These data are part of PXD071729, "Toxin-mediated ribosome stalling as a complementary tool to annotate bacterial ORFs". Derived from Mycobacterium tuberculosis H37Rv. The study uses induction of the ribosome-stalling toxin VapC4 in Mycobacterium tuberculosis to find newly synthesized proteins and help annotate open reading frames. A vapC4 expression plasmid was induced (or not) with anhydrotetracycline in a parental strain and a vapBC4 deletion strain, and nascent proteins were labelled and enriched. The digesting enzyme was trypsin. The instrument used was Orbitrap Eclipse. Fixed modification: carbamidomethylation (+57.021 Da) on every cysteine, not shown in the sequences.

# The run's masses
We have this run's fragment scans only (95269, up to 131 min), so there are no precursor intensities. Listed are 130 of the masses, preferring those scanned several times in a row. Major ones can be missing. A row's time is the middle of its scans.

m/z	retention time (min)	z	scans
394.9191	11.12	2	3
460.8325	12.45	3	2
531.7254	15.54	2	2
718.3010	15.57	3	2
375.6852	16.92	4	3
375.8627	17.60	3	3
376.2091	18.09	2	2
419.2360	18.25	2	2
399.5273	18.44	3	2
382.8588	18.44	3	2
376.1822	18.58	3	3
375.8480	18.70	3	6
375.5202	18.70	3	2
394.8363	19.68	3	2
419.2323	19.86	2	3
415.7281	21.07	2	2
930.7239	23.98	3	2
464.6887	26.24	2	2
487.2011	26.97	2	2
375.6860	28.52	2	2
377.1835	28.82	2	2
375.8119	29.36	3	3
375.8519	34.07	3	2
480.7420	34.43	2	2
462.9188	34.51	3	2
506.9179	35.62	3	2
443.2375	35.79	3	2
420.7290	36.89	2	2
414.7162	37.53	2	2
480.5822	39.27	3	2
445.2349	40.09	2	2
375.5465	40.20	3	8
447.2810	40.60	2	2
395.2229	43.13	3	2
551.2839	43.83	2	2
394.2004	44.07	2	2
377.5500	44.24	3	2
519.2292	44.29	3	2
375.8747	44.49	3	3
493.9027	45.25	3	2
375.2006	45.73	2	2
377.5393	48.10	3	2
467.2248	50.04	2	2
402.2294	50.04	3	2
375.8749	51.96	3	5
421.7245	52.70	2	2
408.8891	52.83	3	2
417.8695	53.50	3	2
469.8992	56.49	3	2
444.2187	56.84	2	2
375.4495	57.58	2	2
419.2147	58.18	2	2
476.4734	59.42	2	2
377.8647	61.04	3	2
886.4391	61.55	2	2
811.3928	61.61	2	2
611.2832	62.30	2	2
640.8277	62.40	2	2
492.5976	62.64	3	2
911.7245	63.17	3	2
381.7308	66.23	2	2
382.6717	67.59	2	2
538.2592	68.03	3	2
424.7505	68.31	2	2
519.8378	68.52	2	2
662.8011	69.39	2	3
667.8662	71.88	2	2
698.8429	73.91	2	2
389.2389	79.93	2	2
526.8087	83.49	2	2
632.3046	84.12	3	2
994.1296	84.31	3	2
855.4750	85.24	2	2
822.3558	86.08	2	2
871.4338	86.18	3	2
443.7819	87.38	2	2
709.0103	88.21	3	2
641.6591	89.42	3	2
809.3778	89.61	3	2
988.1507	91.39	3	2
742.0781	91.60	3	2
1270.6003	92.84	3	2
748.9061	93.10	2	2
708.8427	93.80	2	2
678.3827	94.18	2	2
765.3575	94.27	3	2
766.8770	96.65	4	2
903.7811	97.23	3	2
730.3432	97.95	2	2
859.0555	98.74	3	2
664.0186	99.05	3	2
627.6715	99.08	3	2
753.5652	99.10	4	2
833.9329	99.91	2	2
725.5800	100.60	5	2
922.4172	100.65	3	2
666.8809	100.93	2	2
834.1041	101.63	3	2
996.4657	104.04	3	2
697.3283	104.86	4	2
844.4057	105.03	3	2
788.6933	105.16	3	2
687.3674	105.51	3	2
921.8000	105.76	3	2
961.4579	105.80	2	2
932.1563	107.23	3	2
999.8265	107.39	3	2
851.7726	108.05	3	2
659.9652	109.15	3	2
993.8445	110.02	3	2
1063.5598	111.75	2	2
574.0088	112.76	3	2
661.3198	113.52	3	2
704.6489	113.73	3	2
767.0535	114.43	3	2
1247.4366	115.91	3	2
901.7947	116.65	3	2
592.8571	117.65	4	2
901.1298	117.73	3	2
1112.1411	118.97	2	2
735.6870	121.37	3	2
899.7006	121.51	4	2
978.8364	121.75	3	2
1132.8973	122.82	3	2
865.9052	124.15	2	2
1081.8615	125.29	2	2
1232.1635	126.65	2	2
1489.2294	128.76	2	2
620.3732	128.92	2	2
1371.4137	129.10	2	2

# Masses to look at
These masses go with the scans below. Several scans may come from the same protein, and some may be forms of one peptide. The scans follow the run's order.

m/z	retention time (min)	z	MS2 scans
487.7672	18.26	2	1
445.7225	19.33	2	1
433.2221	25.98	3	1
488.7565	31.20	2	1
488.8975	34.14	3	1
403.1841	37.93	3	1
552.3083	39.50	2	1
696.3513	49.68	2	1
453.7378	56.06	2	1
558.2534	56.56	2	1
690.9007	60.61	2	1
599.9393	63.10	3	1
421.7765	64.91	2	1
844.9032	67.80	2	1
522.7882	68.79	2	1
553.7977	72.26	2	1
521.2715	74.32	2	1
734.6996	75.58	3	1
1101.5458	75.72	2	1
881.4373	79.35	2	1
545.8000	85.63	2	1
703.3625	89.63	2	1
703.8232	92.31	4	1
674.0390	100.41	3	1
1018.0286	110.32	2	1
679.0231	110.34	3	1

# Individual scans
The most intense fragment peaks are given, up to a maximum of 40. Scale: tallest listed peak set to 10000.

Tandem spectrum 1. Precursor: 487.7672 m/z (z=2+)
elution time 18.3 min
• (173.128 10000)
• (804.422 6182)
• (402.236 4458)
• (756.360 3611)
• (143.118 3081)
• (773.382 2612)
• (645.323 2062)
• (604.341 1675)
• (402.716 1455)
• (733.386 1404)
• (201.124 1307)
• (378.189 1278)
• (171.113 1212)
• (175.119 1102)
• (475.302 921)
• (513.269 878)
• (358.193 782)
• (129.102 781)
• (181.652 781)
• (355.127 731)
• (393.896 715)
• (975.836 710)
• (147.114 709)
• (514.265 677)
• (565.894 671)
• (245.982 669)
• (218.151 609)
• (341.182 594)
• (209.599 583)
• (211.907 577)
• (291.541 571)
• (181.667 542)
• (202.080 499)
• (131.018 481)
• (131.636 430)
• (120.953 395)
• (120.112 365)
Possible peptides:
1. AVAEEATKR (confidence 99%)
From: Uncharacterized oxidoreductase Rv2900c (Rv2900c, P9WJP9)
Fragment annotation: 143.118 [a2] | 171.113 [b2] | 175.119 [y1] | 358.193 [y6-H2O(2+)] | 402.716 [y7(2+)] | 475.302 [y4] | 604.341 [y5] | 733.386 [y6] | 804.422 [y7]

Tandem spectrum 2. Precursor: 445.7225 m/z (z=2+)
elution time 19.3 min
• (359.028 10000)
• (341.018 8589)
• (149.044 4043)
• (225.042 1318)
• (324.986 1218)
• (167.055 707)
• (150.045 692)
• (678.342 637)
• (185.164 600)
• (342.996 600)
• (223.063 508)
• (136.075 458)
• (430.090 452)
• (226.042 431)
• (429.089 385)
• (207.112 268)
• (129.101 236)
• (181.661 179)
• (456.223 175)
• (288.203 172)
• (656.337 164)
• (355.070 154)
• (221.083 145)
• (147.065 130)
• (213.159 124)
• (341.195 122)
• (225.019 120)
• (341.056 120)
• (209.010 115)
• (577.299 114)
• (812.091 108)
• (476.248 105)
Possible peptides:
1. YATVN[+0.9840]GHK (confidence 60%)
From: Probable oxidoreductase (Rv1774, O33177), if the peptide is right
Fragment annotation: 129.101 [y1-H2O] | 136.075 [imm Y] | 207.112 [a2] | 341.195 [y3] | 456.223 [y4] | 656.337 [y6]

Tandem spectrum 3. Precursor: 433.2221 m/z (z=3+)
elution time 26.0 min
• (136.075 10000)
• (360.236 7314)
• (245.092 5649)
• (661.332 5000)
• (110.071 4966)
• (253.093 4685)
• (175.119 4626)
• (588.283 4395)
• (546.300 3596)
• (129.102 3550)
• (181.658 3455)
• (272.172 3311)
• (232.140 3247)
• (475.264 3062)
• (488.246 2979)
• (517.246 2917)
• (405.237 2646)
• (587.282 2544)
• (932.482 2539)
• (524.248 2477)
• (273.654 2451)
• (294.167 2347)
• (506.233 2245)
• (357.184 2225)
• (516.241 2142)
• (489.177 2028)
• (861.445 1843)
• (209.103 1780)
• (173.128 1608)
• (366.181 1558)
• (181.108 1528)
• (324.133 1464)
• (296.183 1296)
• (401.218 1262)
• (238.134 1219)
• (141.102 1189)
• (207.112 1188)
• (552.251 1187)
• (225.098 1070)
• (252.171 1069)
Possible peptides:
1. IDHASIDADKGR (confidence 99%)
From: Probable oxidoreductase (Rv1774, O33177)
Fragment annotation: 110.071 [imm H] | 175.119 [y1] | 232.140 [y2] | 238.134 [y4(2+)] | 273.654 [y5(2+)] | 324.133 [internal DHA] | 357.184 [y10(3+)] | 360.236 [y3] | 366.181 [b3] | 475.264 [y4] | 506.233 [b5-H2O] | 524.248 [b5] | 546.300 [y5] | 661.332 [y6] | 861.445 [y8] | 932.482 [y9]

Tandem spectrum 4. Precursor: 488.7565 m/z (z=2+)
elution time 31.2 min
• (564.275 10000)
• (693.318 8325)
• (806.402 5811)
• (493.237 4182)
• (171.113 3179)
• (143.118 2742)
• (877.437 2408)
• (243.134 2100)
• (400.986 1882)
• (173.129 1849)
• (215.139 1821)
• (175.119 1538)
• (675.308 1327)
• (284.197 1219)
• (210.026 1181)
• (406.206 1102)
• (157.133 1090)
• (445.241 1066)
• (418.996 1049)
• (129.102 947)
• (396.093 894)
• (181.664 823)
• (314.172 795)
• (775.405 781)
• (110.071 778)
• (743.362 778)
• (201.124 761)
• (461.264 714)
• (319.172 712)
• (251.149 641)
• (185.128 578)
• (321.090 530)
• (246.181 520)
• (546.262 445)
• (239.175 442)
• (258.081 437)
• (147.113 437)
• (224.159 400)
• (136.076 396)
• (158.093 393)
Possible peptides:
1. VALEASSSGR (confidence 99%)
From: Universal stress protein Rv1996 (Rv1996, P9WLP1) (or a close relative)
Fragment annotation: 143.118 [a2] | 157.133 [internal AL-CO] | 158.093 [y1-NH3] | 171.113 [b2] | 175.119 [y1] | 185.128 [internal AL] | 215.139 [internal LE-CO] | 243.134 [internal LE] | 284.197 [b3] | 314.172 [internal ALE] | 319.172 [y3] | 406.206 [y4] | 493.237 [y5] | 546.262 [y6-H2O] | 564.275 [y6] | 675.308 [y7-H2O] | 693.318 [y7] | 806.402 [y8] | 877.437 [y9]

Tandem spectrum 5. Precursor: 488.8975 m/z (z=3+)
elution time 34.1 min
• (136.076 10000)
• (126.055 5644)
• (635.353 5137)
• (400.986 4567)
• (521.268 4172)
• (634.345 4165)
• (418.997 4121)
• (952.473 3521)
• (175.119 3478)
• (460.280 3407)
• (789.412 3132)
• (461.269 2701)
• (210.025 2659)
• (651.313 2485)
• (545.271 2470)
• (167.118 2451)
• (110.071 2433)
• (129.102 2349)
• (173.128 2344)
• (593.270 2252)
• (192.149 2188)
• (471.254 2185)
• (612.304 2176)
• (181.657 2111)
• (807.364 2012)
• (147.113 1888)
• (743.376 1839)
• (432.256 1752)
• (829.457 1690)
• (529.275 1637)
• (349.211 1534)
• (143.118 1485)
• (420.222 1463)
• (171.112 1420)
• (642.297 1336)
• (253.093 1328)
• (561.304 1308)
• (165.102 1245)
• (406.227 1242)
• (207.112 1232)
Possible peptides:
1. YPDHYEVEREK (confidence 99%)
From: UPF0336 protein Rv0635 (Rv0635, P9WFK1)
Fragment annotation: 110.071 [imm H] | 129.102 [y1-H2O] | 136.076 [imm Y] | 147.113 [y1] | 432.256 [y3] | 545.271 [y8(2+)] | 561.304 [y4] | 642.297 [y10-H2O(2+)] | 651.313 [y10(2+)] | 789.412 [y6] | 952.473 [y7]

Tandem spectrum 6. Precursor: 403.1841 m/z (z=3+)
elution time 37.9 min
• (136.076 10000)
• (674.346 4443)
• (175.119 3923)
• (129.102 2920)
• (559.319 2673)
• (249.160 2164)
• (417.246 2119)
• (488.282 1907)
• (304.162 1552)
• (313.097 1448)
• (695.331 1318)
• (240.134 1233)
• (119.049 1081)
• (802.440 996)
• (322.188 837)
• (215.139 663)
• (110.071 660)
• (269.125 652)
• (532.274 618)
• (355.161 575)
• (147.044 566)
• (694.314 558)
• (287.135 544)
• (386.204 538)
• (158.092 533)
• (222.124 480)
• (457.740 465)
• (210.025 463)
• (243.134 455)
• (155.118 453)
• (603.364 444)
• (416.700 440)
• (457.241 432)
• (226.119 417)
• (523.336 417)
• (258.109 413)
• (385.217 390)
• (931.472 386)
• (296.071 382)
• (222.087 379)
Against scan 5, the neutral mass is about 257.14 Da lighter. Shifted by that mass, divided by the ion's charge: that scan's y3 to 175.119 (y1 here), y4 to 304.162 (y2 here), y6 to 532.274 (y4 here), y7 to 695.331 (y5 here), y8(2+) to 416.700 (y6(2+) here).
Possible peptides:
1. YPDHYEVER (confidence 99%)
From: UPF0336 protein Rv0635 (Rv0635, P9WFK1)
Fragment annotation: 110.071 [imm H] | 136.076 [imm Y] | 158.092 [y1-NH3] | 175.119 [y1] | 287.135 [y2-NH3] | 304.162 [y2] | 385.217 [y3-H2O] | 386.204 [y3-NH3] | 416.700 [y6(2+)] | 532.274 [y4] | 695.331 [y5]
Probable second peptide in the scan: YIEKDAALER [z=3] - 417.246 [y3] | 488.282 [y4] | 559.319 [y5] | 674.346 [y6] | 802.440 [y7]

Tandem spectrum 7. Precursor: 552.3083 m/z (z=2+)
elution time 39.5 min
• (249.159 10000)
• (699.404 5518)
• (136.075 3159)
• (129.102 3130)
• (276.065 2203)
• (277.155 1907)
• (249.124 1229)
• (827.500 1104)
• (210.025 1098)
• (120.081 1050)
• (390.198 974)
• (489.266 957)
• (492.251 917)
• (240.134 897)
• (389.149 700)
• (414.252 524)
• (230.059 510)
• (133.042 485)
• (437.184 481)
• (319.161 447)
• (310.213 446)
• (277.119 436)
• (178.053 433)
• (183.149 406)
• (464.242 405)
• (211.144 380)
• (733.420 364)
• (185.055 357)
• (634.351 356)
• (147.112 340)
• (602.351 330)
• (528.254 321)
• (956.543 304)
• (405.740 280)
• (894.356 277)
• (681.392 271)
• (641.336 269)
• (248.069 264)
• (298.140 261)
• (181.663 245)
Possible peptides:
1. FEKPIVAGDK (confidence 99%)
From: UPF0336 protein Rv0635 (Rv0635, P9WFK1)
Fragment annotation: 120.081 [imm F] | 129.102 [y1-H2O] | 147.112 [y1] | 249.124 [a2] | 277.119 [b2] | 310.213 [internal PIV] | 319.161 [y3] | 390.198 [y4] | 405.740 [y8-NH3(2+)] | 414.252 [y8(2+)] | 489.266 [y5] | 602.351 [y6] | 681.392 [y7-H2O] | 699.404 [y7] | 827.500 [y8] | 956.543 [y9]

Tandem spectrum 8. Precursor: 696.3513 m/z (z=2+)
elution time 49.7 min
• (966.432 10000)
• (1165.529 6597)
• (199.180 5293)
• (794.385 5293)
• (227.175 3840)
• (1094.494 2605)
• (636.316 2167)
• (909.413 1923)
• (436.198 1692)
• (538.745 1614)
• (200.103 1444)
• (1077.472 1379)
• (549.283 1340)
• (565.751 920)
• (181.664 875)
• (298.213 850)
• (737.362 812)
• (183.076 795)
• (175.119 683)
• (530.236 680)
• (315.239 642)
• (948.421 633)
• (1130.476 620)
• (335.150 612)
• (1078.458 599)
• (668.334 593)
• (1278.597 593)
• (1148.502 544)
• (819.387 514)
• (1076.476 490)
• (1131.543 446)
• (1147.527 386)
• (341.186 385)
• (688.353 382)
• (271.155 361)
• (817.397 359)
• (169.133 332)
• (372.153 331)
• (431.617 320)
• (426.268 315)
Possible peptides:
1. ILAQGDGTSITCR (confidence 99%)
From: Siderophore export accessory protein MmpS5 (mmpS5, P9WJS7)
Fragment annotation: 175.119 [y1] | 199.180 [a2] | 200.103 [internal AQ] | 227.175 [b2] | 298.213 [b3] | 335.150 [y2] | 372.153 [internal AQGD] | 426.268 [b4] | 436.198 [y3] | 538.745 [y10-H2O(2+)] | 549.283 [y4] | 636.316 [y5] | 737.362 [y6] | 794.385 [y7] | 909.413 [y8] | 948.421 [y9-H2O] | 966.432 [y9] | 1076.476 [y10-H2O] | 1077.472 [y10-NH3] | 1094.494 [y10] | 1147.527 [y11-H2O] | 1148.502 [y11-NH3] | 1165.529 [y11]

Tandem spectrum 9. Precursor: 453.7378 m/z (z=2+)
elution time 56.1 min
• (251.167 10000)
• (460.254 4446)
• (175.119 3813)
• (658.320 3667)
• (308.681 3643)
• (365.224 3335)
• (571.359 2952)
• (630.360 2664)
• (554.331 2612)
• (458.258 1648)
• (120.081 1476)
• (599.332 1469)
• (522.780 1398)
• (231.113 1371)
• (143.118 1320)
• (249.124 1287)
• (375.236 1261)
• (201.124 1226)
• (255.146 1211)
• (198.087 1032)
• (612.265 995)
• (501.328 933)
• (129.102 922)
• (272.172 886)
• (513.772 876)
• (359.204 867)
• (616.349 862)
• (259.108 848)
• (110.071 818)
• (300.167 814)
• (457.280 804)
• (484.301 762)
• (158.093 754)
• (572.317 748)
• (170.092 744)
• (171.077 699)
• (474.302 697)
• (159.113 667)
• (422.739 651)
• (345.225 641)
Possible peptides:
1. EFGITSPR (confidence 99%)
From: Uncharacterized oxidoreductase Rv2900c (Rv2900c, P9WJP9)
Fragment annotation: 120.081 [imm F] | 158.093 [y1-NH3] | 175.119 [y1] | 249.124 [a2] | 255.146 [y2-NH3] | 259.108 [b2-H2O] | 272.172 [y2] | 359.204 [y3] | 460.254 [y4] | 630.360 [y6]
Probable second peptide in the scan: TRGEVDMPVTVR [z=3] - 375.236 [y3] | 474.302 [y4] | 571.359 [y5] | 658.320 [b6]

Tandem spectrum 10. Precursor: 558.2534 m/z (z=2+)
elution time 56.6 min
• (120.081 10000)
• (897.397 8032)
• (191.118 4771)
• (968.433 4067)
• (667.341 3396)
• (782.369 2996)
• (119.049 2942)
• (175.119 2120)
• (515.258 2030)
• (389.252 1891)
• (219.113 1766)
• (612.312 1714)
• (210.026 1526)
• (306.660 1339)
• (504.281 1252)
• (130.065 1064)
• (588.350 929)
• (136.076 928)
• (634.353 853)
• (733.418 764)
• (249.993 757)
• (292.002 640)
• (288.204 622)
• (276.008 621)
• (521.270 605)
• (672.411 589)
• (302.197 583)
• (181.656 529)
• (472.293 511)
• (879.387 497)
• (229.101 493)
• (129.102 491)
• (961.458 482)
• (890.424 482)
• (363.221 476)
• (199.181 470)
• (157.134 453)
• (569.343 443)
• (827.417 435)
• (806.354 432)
Possible peptides:
1. FADDYDTIR (confidence 99%)
From: Uncharacterized oxidoreductase Rv2900c (Rv2900c, P9WJP9)
Fragment annotation: 120.081 [imm F] | 136.076 [imm Y] | 175.119 [y1] | 191.118 [a2] | 219.113 [b2] | 288.204 [y2] | 389.252 [y3] | 504.281 [y4] | 667.341 [y5] | 782.369 [y6] | 879.387 [y7-H2O] | 897.397 [y7] | 968.433 [y8]

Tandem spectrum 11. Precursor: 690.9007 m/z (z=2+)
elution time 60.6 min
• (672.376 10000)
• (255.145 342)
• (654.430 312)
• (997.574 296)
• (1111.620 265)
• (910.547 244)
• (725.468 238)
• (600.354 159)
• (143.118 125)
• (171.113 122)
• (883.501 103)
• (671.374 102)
Possible peptides:
1. AVVNSGQAPVIVAR (confidence 90%)
From: Universal stress protein Rv1996 (Rv1996, P9WLP1) (or a close relative)
Fragment annotation: 143.118 [a2] | 171.113 [b2] | 654.430 [y6] | 725.468 [y7] | 910.547 [y9] | 997.574 [y10] | 1111.620 [y11]

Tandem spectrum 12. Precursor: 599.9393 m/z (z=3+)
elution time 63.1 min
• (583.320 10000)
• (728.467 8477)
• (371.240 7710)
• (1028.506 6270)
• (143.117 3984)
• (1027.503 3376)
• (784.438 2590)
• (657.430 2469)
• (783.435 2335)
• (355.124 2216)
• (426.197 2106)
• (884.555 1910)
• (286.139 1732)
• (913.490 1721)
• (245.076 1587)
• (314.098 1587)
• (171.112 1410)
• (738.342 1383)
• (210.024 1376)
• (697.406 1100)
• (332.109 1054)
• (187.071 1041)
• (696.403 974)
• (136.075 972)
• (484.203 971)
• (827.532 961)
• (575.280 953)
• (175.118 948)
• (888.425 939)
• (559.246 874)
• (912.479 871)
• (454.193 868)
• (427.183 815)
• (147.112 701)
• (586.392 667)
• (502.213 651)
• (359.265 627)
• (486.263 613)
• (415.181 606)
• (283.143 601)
Possible peptides:
1. SHDQYNTTIYGLDDR (confidence 60%)
From: Uncharacterized oxidoreductase Rv2900c (Rv2900c, P9WJP9), if the peptide is right
Fragment annotation: 136.075 [imm Y] | 175.118 [y1] | 575.280 [y5] | 738.342 [y6]

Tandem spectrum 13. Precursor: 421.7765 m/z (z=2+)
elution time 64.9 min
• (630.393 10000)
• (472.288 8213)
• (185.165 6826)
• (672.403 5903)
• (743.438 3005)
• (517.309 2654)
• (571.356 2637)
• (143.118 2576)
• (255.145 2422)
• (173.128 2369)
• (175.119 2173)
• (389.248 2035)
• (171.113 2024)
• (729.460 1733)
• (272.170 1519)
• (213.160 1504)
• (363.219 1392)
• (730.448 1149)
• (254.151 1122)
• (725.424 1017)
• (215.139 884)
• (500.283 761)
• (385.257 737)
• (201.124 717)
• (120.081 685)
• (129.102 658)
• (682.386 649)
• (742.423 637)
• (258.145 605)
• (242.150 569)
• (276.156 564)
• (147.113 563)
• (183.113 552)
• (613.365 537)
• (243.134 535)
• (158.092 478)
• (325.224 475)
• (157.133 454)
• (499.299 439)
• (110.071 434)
Possible peptides:
1. LVLQTLR (confidence 99%)
From: Uncharacterized oxidoreductase Rv2900c (Rv2900c, P9WJP9)
Fragment annotation: 158.092 [y1-NH3] | 175.119 [y1] | 185.165 [a2] | 213.160 [b2] | 389.248 [y3] | 499.299 [y4-H2O] | 500.283 [y4-NH3] | 517.309 [y4] | 613.365 [y5-NH3] | 630.393 [y5] | 729.460 [y6]
Probable second peptide in the scan: VATVSLPR [z=2] - 171.113 [b2] | 272.170 [y2] | 385.257 [y3] | 472.288 [y4] | 571.356 [y5] | 672.403 [y6] | 743.438 [y7]

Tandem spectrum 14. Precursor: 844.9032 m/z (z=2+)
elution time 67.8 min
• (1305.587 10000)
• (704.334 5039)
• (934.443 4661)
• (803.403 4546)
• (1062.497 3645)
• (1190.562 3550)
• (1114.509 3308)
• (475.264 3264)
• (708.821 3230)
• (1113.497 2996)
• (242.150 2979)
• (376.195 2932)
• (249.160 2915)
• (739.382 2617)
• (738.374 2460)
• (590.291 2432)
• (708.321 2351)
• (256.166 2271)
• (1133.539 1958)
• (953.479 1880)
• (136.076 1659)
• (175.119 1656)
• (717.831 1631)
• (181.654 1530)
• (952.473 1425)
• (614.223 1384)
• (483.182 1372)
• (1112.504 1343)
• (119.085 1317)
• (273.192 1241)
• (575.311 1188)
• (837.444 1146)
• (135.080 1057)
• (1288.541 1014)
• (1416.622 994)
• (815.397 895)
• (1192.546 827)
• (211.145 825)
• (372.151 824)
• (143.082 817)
Possible peptides:
1. GDKLYCDVYVDSVR (confidence 99%)
From: UPF0336 protein Rv0635 (Rv0635, P9WFK1)
Fragment annotation: 136.076 [imm Y] | 175.119 [y1] | 575.311 [y5] | 708.321 [b12(2+)] | 708.821 [b12(2+) 13C] | 738.374 [y6] | 837.444 [y7] | 952.473 [y8] | 1112.504 [y9] | 1114.509 [b9]

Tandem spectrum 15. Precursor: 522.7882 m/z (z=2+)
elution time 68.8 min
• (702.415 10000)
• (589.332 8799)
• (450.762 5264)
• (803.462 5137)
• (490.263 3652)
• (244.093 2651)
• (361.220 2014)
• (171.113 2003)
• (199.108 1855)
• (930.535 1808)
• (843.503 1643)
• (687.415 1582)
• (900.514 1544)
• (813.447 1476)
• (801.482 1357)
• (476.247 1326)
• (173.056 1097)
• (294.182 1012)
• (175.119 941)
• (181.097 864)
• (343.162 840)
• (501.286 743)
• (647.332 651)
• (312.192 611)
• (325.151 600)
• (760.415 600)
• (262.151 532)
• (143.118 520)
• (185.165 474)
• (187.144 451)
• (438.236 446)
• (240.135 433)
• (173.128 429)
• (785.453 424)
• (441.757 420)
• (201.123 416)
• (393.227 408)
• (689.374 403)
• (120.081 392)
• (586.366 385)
Possible peptides:
1. DGAVLLDVSR (confidence 99%)
From: Probable oxidoreductase (Rv1774, O33177)
Fragment annotation: 143.118 [internal AV-CO] | 171.113 [internal AV] | 173.056 [b2] | 175.119 [y1] | 244.093 [b3] | 262.151 [y2] | 325.151 [b4-H2O] | 343.162 [b4] | 361.220 [y3] | 438.236 [b5-H2O] | 476.247 [y4] | 589.332 [y5] | 702.415 [y6] | 801.482 [y7]
Probable second peptide in the scan: ISGVTLQGIR [z=2] - 201.123 [b2] | 586.366 [y5] | 687.415 [y6] | 843.503 [y8] | 930.535 [y9]

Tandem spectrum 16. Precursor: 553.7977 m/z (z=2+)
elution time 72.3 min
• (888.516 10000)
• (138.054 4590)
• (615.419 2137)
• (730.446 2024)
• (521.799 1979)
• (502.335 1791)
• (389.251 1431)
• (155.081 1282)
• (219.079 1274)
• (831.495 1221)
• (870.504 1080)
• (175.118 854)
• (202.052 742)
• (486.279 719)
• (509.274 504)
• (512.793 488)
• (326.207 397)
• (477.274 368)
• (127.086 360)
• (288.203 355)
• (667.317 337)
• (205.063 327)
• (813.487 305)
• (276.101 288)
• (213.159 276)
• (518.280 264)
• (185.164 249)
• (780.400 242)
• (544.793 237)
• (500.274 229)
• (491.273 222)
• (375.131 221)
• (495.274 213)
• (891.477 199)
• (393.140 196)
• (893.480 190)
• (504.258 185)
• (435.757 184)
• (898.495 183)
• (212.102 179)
Possible peptides:
1. AM[+15.9949]GTDLLTIR (confidence 99%)
From: Conserved protein (Rv1871c, P95144)
Fragment annotation: 155.081 [b2-CH4SO] | 175.118 [y1] | 205.063 [internal M[+15.9949]G] | 212.102 [b3-CH4SO] | 219.079 [b2] | 276.101 [b3] | 288.203 [y2] | 389.251 [y3] | 435.757 [y8-H2O(2+)] | 486.279 [y9-CH4SO(2+)] | 502.335 [y4] | 509.274 [y9-H2O(2+)] | 518.280 [y9(2+)] | 521.799 [precursor-CH4SO(2+)] | 544.793 [precursor-H2O(2+)] | 615.419 [y5] | 730.446 [y6] | 813.487 [y7-H2O] | 831.495 [y7] | 870.504 [y8-H2O] | 888.516 [y8]

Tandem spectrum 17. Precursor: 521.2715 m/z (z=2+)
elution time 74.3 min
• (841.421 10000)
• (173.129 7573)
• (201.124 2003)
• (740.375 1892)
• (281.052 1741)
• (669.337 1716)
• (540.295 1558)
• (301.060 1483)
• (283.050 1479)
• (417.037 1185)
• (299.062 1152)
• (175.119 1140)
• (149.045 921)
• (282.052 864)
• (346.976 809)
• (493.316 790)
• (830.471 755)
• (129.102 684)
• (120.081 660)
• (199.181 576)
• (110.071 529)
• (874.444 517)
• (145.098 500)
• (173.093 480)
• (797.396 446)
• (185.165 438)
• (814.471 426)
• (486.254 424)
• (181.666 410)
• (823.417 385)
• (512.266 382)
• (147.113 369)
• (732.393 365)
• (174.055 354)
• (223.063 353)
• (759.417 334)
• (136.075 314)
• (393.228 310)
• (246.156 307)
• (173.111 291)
Possible peptides:
1. TVTAEFFAR (confidence 99%)
From: Uncharacterized oxidoreductase Rv2900c (Rv2900c, P9WJP9)
Fragment annotation: 120.081 [imm F] | 145.098 [internal TA-CO] | 173.093 [internal TA] | 173.129 [a2] | 175.119 [y1] | 201.124 [b2] | 246.156 [y2] | 393.228 [y3] | 512.266 [precursor-H2O(2+)] | 540.295 [y4] | 669.337 [y5] | 740.375 [y6] | 823.417 [y7-H2O] | 841.421 [y7]

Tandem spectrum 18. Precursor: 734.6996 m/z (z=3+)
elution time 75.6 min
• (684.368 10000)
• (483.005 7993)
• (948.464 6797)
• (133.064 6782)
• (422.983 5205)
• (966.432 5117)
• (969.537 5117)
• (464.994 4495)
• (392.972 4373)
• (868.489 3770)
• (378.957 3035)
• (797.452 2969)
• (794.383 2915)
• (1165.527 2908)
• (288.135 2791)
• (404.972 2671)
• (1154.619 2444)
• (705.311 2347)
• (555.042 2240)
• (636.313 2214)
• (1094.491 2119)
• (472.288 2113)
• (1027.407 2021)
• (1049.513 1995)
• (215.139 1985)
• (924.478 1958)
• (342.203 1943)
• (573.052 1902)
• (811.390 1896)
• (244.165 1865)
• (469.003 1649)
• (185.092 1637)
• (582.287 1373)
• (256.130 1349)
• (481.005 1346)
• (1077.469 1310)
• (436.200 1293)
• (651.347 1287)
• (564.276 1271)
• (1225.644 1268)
Compared with scan 8, this peptide measures about 810.39 Da heavier. Shared peaks include that scan's y3, y5, y7, y9, y10 and y11.
Possible peptides:
1. TTAPSAAPNILAQGDGTSITCR (confidence 90%)
From: Siderophore export accessory protein MmpS5 (mmpS5, P9WJS7)
Fragment annotation: 185.092 [b2-H2O] | 256.130 [b3-H2O] | 436.200 [y3] | 582.287 [b7-H2O] | 636.313 [y5] | 794.383 [y7] | 811.390 [b9] | 924.478 [b10] | 966.432 [y9] | 1077.469 [y10-NH3] | 1094.491 [y10] | 1165.527 [y11]
Probable second peptide in the scan: ELAGQTALPDISPR [z=2] - 472.288 [y4] | 684.368 [y6] | 797.452 [y7] | 868.489 [y8] | 969.537 [y9] | 1154.619 [y11]

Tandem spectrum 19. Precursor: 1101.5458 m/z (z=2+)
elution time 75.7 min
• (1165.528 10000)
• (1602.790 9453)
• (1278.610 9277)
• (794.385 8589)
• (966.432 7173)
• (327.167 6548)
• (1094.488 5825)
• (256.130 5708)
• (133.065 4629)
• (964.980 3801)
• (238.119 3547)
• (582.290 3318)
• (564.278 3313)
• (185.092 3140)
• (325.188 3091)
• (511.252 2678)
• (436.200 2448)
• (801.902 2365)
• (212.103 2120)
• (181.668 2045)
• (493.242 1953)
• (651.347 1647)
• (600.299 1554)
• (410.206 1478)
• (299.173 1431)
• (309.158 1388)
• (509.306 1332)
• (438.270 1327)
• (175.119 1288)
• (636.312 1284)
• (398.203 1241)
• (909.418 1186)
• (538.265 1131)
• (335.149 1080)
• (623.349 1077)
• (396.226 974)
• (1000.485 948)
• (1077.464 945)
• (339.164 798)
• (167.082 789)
The same neutral mass as scan 18, in a different charge state and at about the same time. Recurring here: that scan's y3, y5, y7, y9, y10 and y11.
Possible peptides:
1. TTAPSAAPNILAQGDGTSITCR (confidence 99%)
From: Siderophore export accessory protein MmpS5 (mmpS5, P9WJS7)
Fragment annotation: 175.119 [y1] | 185.092 [b2-H2O] | 212.103 [internal PN] | 256.130 [b3-H2O] | 325.188 [internal PNI] | 327.167 [internal APSA] | 335.149 [y2] | 396.226 [internal APNI] | 436.200 [y3] | 438.270 [internal PNIL] | 509.306 [internal PNILA] | 511.252 [b6-H2O] | 538.265 [internal PSAAPN] | 582.290 [b7-H2O] | 600.299 [b7] | 636.312 [y5] | 794.385 [y7] | 801.902 [y15(2+)] | 909.418 [y8] | 964.980 [y19(2+)] | 966.432 [y9] | 1000.485 [y20(2+)] | 1077.464 [y10-NH3] | 1094.488 [y10] | 1165.528 [y11] | 1278.610 [y12] | 1602.790 [y15]

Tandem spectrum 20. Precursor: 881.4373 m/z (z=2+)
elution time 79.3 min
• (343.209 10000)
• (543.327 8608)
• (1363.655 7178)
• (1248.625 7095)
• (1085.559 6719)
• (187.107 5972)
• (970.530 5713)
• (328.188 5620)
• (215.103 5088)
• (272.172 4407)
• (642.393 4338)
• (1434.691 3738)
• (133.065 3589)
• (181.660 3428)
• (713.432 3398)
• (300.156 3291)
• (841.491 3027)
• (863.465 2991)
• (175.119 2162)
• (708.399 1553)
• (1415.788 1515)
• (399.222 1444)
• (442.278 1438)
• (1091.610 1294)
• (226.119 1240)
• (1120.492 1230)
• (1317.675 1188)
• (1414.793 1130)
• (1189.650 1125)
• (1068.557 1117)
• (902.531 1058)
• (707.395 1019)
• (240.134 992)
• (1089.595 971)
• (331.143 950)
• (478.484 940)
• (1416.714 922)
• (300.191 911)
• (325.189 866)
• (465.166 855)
Possible peptides:
1. DVLADYDEQAVTVAPR (confidence 99%)
From: Uncharacterized oxidoreductase Rv2900c (Rv2900c, P9WJP9)
Fragment annotation: 175.119 [y1] | 187.107 [a2] | 215.103 [b2] | 272.172 [y2] | 300.156 [internal LAD] | 300.191 [a3] | 328.188 [b3] | 343.209 [y3] | 399.222 [b4] | 442.278 [y4] | 465.166 [internal ADYD] | 543.327 [y5] | 642.393 [y6] | 713.432 [y7] | 841.491 [y8] | 970.530 [y9] | 1085.559 [y10] | 1120.492 [b10] | 1248.625 [y11] | 1363.655 [y12] | 1434.691 [y13]

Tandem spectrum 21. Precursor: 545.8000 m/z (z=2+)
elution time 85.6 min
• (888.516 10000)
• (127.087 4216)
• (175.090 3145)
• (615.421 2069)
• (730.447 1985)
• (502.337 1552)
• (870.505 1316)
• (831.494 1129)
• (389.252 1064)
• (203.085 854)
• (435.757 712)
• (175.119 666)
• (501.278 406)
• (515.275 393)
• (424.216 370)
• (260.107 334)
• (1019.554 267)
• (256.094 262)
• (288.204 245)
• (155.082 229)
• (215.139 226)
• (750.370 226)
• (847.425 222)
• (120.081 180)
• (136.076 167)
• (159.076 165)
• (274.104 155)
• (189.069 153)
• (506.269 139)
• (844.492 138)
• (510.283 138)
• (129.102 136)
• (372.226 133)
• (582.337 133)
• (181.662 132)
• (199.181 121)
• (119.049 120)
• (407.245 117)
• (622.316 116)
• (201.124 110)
Compared with scan 16, the neutral mass is about 16.00 Da lighter. Shared peaks include scan 16's y1, y2, y3, y4, y5, y6, y7 and y8. Moved by the same mass, divided by the ion's charge: that scan's b2 to 203.085, b3 to 260.107, y9(2+) to 510.283.
Possible peptides:
1. AMGTDLLTIR (confidence 99%)
From: Conserved protein (Rv1871c, P95144)
Fragment annotation: 159.076 [internal GT] | 175.090 [a2] | 175.119 [y1] | 189.069 [internal MG] | 203.085 [b2] | 215.139 [internal LT] | 256.094 [internal GTD-H2O] | 260.107 [b3] | 274.104 [internal GTD] | 288.204 [y2] | 372.226 [y3-NH3] | 389.252 [y3] | 407.245 [y7-H2O(2+)] | 435.757 [y8-H2O(2+)] | 501.278 [y9-H2O(2+)] | 502.337 [y4] | 510.283 [y9(2+)] | 615.421 [y5] | 730.447 [y6] | 831.494 [y7] | 870.505 [y8-H2O] | 888.516 [y8] | 1019.554 [y9]

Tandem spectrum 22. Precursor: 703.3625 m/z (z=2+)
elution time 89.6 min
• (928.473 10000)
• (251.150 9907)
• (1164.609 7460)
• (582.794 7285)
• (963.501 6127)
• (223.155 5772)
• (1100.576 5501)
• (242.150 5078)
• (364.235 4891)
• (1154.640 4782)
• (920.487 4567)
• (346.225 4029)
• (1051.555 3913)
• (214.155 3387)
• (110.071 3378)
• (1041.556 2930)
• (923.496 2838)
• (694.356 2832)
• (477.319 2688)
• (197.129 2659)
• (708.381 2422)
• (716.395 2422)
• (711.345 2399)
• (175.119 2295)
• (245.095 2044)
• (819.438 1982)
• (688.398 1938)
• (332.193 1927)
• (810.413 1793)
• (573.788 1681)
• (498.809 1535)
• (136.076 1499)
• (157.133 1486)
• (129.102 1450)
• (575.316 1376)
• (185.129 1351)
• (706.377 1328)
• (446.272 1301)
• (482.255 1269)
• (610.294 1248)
Possible peptides:
1. QLPM[+15.9949]TMLETIGR (confidence 99%)
From: Conserved protein (Rv1871c, P95144)
Fragment annotation: 175.119 [y1] | 214.155 [a2] | 242.150 [b2] | 446.272 [y4] | 573.788 [y10-H2O(2+)] | 575.316 [y5] | 582.794 [y10(2+)] | 688.398 [y6] | 694.356 [precursor-H2O(2+)] | 819.438 [y7] | 920.487 [y8] | 1100.576 [y10-CH4SO]
Probable second peptide in the scan: HLIIPDLGVDGQK [z=2] - 251.150 [b2] | 332.193 [y3] | 364.235 [b3] | 477.319 [b4] | 716.395 [y7] | 928.473 [y9] | 1041.556 [y10] | 1154.640 [y11]

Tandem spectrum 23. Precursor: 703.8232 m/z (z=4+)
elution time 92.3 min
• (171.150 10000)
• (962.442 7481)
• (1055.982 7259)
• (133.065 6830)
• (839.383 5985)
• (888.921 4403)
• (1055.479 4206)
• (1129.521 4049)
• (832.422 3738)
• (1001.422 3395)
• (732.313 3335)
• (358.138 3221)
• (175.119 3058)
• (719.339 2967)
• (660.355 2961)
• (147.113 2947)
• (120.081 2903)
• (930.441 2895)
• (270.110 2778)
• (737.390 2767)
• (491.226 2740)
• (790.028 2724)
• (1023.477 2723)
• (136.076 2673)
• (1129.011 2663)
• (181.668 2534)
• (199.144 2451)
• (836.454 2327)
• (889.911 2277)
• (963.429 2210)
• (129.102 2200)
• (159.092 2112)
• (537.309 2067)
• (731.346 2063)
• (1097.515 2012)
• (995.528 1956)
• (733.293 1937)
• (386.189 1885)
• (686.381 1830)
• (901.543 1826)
Possible peptides:
1. VVDNQFWM[+15.9949]VSEHGEHSDYVYNIK (confidence 90%)
From: Conserved protein (Rv1871c, P95144)
Fragment annotation: 120.081 [imm F] | 129.102 [y1-H2O] | 136.076 [imm Y] | 147.113 [y1] | 159.092 [imm W] | 171.150 [a2] | 199.144 [b2] | 358.138 [internal DNQ] | 537.309 [y4] | 731.346 [y12(2+)] | 839.383 [y14(2+)] | 888.921 [y15(2+)] | 930.441 [y16-CH4SO(2+)] | 962.442 [y16(2+)] | 1023.477 [y17-CH4SO(2+)] | 1055.479 [y17(2+)] | 1055.982 [y17(2+) 13C] | 1129.011 [y18(2+)] | 1129.521 [y18(2+) 13C]

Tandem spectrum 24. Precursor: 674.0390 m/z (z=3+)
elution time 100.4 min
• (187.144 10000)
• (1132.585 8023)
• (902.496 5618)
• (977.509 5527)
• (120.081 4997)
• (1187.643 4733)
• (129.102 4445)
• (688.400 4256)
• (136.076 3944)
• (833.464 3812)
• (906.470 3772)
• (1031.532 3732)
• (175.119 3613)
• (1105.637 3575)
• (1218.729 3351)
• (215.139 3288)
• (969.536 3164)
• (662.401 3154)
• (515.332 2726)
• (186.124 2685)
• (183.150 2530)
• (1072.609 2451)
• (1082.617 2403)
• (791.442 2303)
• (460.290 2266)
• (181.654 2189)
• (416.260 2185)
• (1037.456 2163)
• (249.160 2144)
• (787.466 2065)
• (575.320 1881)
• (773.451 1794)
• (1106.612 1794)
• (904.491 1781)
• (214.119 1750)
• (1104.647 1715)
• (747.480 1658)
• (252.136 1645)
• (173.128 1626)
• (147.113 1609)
Possible peptides:
1. VNGVVGHGIPIADEFVQIR (confidence 99%)
From: Uncharacterized oxidoreductase Rv2900c (Rv2900c, P9WJP9)
Fragment annotation: 120.081 [imm F] | 175.119 [y1] | 186.124 [a2] | 214.119 [b2] | 416.260 [y3] | 515.332 [y4] | 662.401 [y5] | 791.442 [y6] | 833.464 [b9] | 906.470 [y7] | 977.509 [y8] | 1187.643 [y10]

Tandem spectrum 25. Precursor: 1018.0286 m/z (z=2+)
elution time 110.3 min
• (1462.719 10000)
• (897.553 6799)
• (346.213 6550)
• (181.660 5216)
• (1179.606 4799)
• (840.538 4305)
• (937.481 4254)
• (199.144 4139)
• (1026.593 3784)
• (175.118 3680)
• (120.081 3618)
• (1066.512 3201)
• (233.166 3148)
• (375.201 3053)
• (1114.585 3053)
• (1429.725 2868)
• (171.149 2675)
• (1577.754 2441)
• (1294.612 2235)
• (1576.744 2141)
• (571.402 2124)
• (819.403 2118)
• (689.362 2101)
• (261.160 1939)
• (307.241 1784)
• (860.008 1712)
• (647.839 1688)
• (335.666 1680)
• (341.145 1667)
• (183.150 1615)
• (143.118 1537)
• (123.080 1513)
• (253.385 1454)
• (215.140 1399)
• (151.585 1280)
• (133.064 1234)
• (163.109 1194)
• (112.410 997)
Possible peptides:
1. VVFINPADIETFGLTAGDR (confidence 99%)
From: Uncharacterized oxidoreductase Rv2900c (Rv2900c, P9WJP9)
Fragment annotation: 120.081 [imm F] | 171.149 [a2] | 175.118 [y1] | 199.144 [b2] | 215.140 [internal LT] | 233.166 [internal FI-CO] | 261.160 [internal FI] | 346.213 [b3] | 375.201 [internal FIN] | 689.362 [y7] | 819.403 [y8-NH3] | 937.481 [y9] | 1066.512 [y10] | 1179.606 [y11] | 1294.612 [y12] | 1462.719 [y14] | 1576.744 [y15] | 1577.754 [y15 13C]

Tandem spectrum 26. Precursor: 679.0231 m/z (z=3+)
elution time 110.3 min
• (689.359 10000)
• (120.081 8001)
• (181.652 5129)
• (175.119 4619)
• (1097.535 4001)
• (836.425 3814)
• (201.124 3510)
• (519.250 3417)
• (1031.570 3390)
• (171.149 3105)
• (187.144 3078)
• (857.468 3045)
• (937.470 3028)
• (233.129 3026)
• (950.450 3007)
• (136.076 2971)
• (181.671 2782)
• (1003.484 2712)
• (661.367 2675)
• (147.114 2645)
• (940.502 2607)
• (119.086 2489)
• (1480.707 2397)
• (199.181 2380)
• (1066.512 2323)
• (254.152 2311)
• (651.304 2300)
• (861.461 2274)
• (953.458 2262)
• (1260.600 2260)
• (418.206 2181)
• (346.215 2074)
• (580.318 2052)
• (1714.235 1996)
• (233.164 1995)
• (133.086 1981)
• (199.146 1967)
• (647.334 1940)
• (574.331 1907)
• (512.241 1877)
The same neutral mass as scan 25, in a different charge state and at about the same time. The peaks in common include that scan's b2, b3, y1, y7, y9 and y10.
Possible peptides:
1. VVFINPADIETFGLTAGDR (confidence 99%)
From: Uncharacterized oxidoreductase Rv2900c (Rv2900c, P9WJP9)
Fragment annotation: 120.081 [imm F] | 171.149 [a2] | 175.119 [y1] | 199.146 [b2] | 346.215 [b3] | 418.206 [y4] | 519.250 [y5] | 689.359 [y7] | 836.425 [y8] | 937.470 [y9] | 1066.512 [y10]

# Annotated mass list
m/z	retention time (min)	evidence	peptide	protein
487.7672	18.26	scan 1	AVAEEATKR	Rv2900c
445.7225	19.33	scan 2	YATVN[+0.9840]GHK (uncertain)	Probable oxidoreductase (O33177), if the peptide is right
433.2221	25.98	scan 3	IDHASIDADKGR	Probable oxidoreductase (O33177)
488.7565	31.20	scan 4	VALEASSSGR	Rv1996 (or a close relative)
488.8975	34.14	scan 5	YPDHYEVEREK	Rv0635
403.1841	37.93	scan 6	YPDHYEVER	Rv0635
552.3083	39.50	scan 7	FEKPIVAGDK	Rv0635
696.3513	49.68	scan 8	ILAQGDGTSITCR	mmpS5
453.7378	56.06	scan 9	EFGITSPR	Rv2900c
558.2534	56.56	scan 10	FADDYDTIR	Rv2900c
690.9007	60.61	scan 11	AVVNSGQAPVIVAR	Rv1996 (or a close relative)
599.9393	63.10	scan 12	SHDQYNTTIYGLDDR (uncertain)	Rv2900c, if the peptide is right
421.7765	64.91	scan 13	LVLQTLR	Rv2900c
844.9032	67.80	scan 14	GDKLYCDVYVDSVR	Rv0635
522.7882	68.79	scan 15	DGAVLLDVSR	Probable oxidoreductase (O33177)
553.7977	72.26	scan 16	AM[+15.9949]GTDLLTIR	Conserved protein (P95144)
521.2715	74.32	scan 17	TVTAEFFAR	Rv2900c
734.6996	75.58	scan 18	TTAPSAAPNILAQGDGTSITCR	mmpS5
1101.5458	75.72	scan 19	TTAPSAAPNILAQGDGTSITCR	mmpS5
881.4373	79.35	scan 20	DVLADYDEQAVTVAPR	Rv2900c
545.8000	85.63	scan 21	AMGTDLLTIR	Conserved protein (P95144)
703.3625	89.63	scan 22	QLPM[+15.9949]TMLETIGR	Conserved protein (P95144)
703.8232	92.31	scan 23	VVDNQFWM[+15.9949]VSEHGEHSDYVYNIK	Conserved protein (P95144)
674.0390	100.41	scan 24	VNGVVGHGIPIADEFVQIR	Rv2900c
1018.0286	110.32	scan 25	VVFINPADIETFGLTAGDR	Rv2900c
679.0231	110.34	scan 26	VVFINPADIETFGLTAGDR	Rv2900c

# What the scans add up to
- Scans 1, 9, 10, 13, 17, 20, 24, 25 and 26: 8 peptides of Uncharacterized oxidoreductase Rv2900c (Rv2900c, P9WJP9). These scans cover residues 16-31, 96-113, 284-302, 450-457, 593-601, 660-666 and 691-709 of its 779 residues. Scan 12 may belong here too.
- Scans 3 and 15: 2 peptides of Probable oxidoreductase (Rv1774, O33177). These scans cover residues 77-98 of its 446 residues. Scan 2 may belong here too.
- Scans 4 and 11: 2 peptides of Universal stress protein Rv1996 (Rv1996, P9WLP1). These scans cover residues 89-98 and 295-308 of its 317 residues. Each could also come from a close relative.
- Scans 5, 6, 7 and 14: 4 peptides of UPF0336 protein Rv0635 (Rv0635, P9WFK1). These scans cover residues 14-24 and 93-113 of its 158 residues.
- Scans 8, 18 and 19: 2 peptides of Siderophore export accessory protein MmpS5 (mmpS5, P9WJS7). These scans cover residues 94-115 of its 142 residues.
- Scans 16, 21, 22 and 23: 3 peptides of Conserved protein (Rv1871c, P95144). These scans cover residues 26-37, 51-73 and 116-125 of its 129 residues.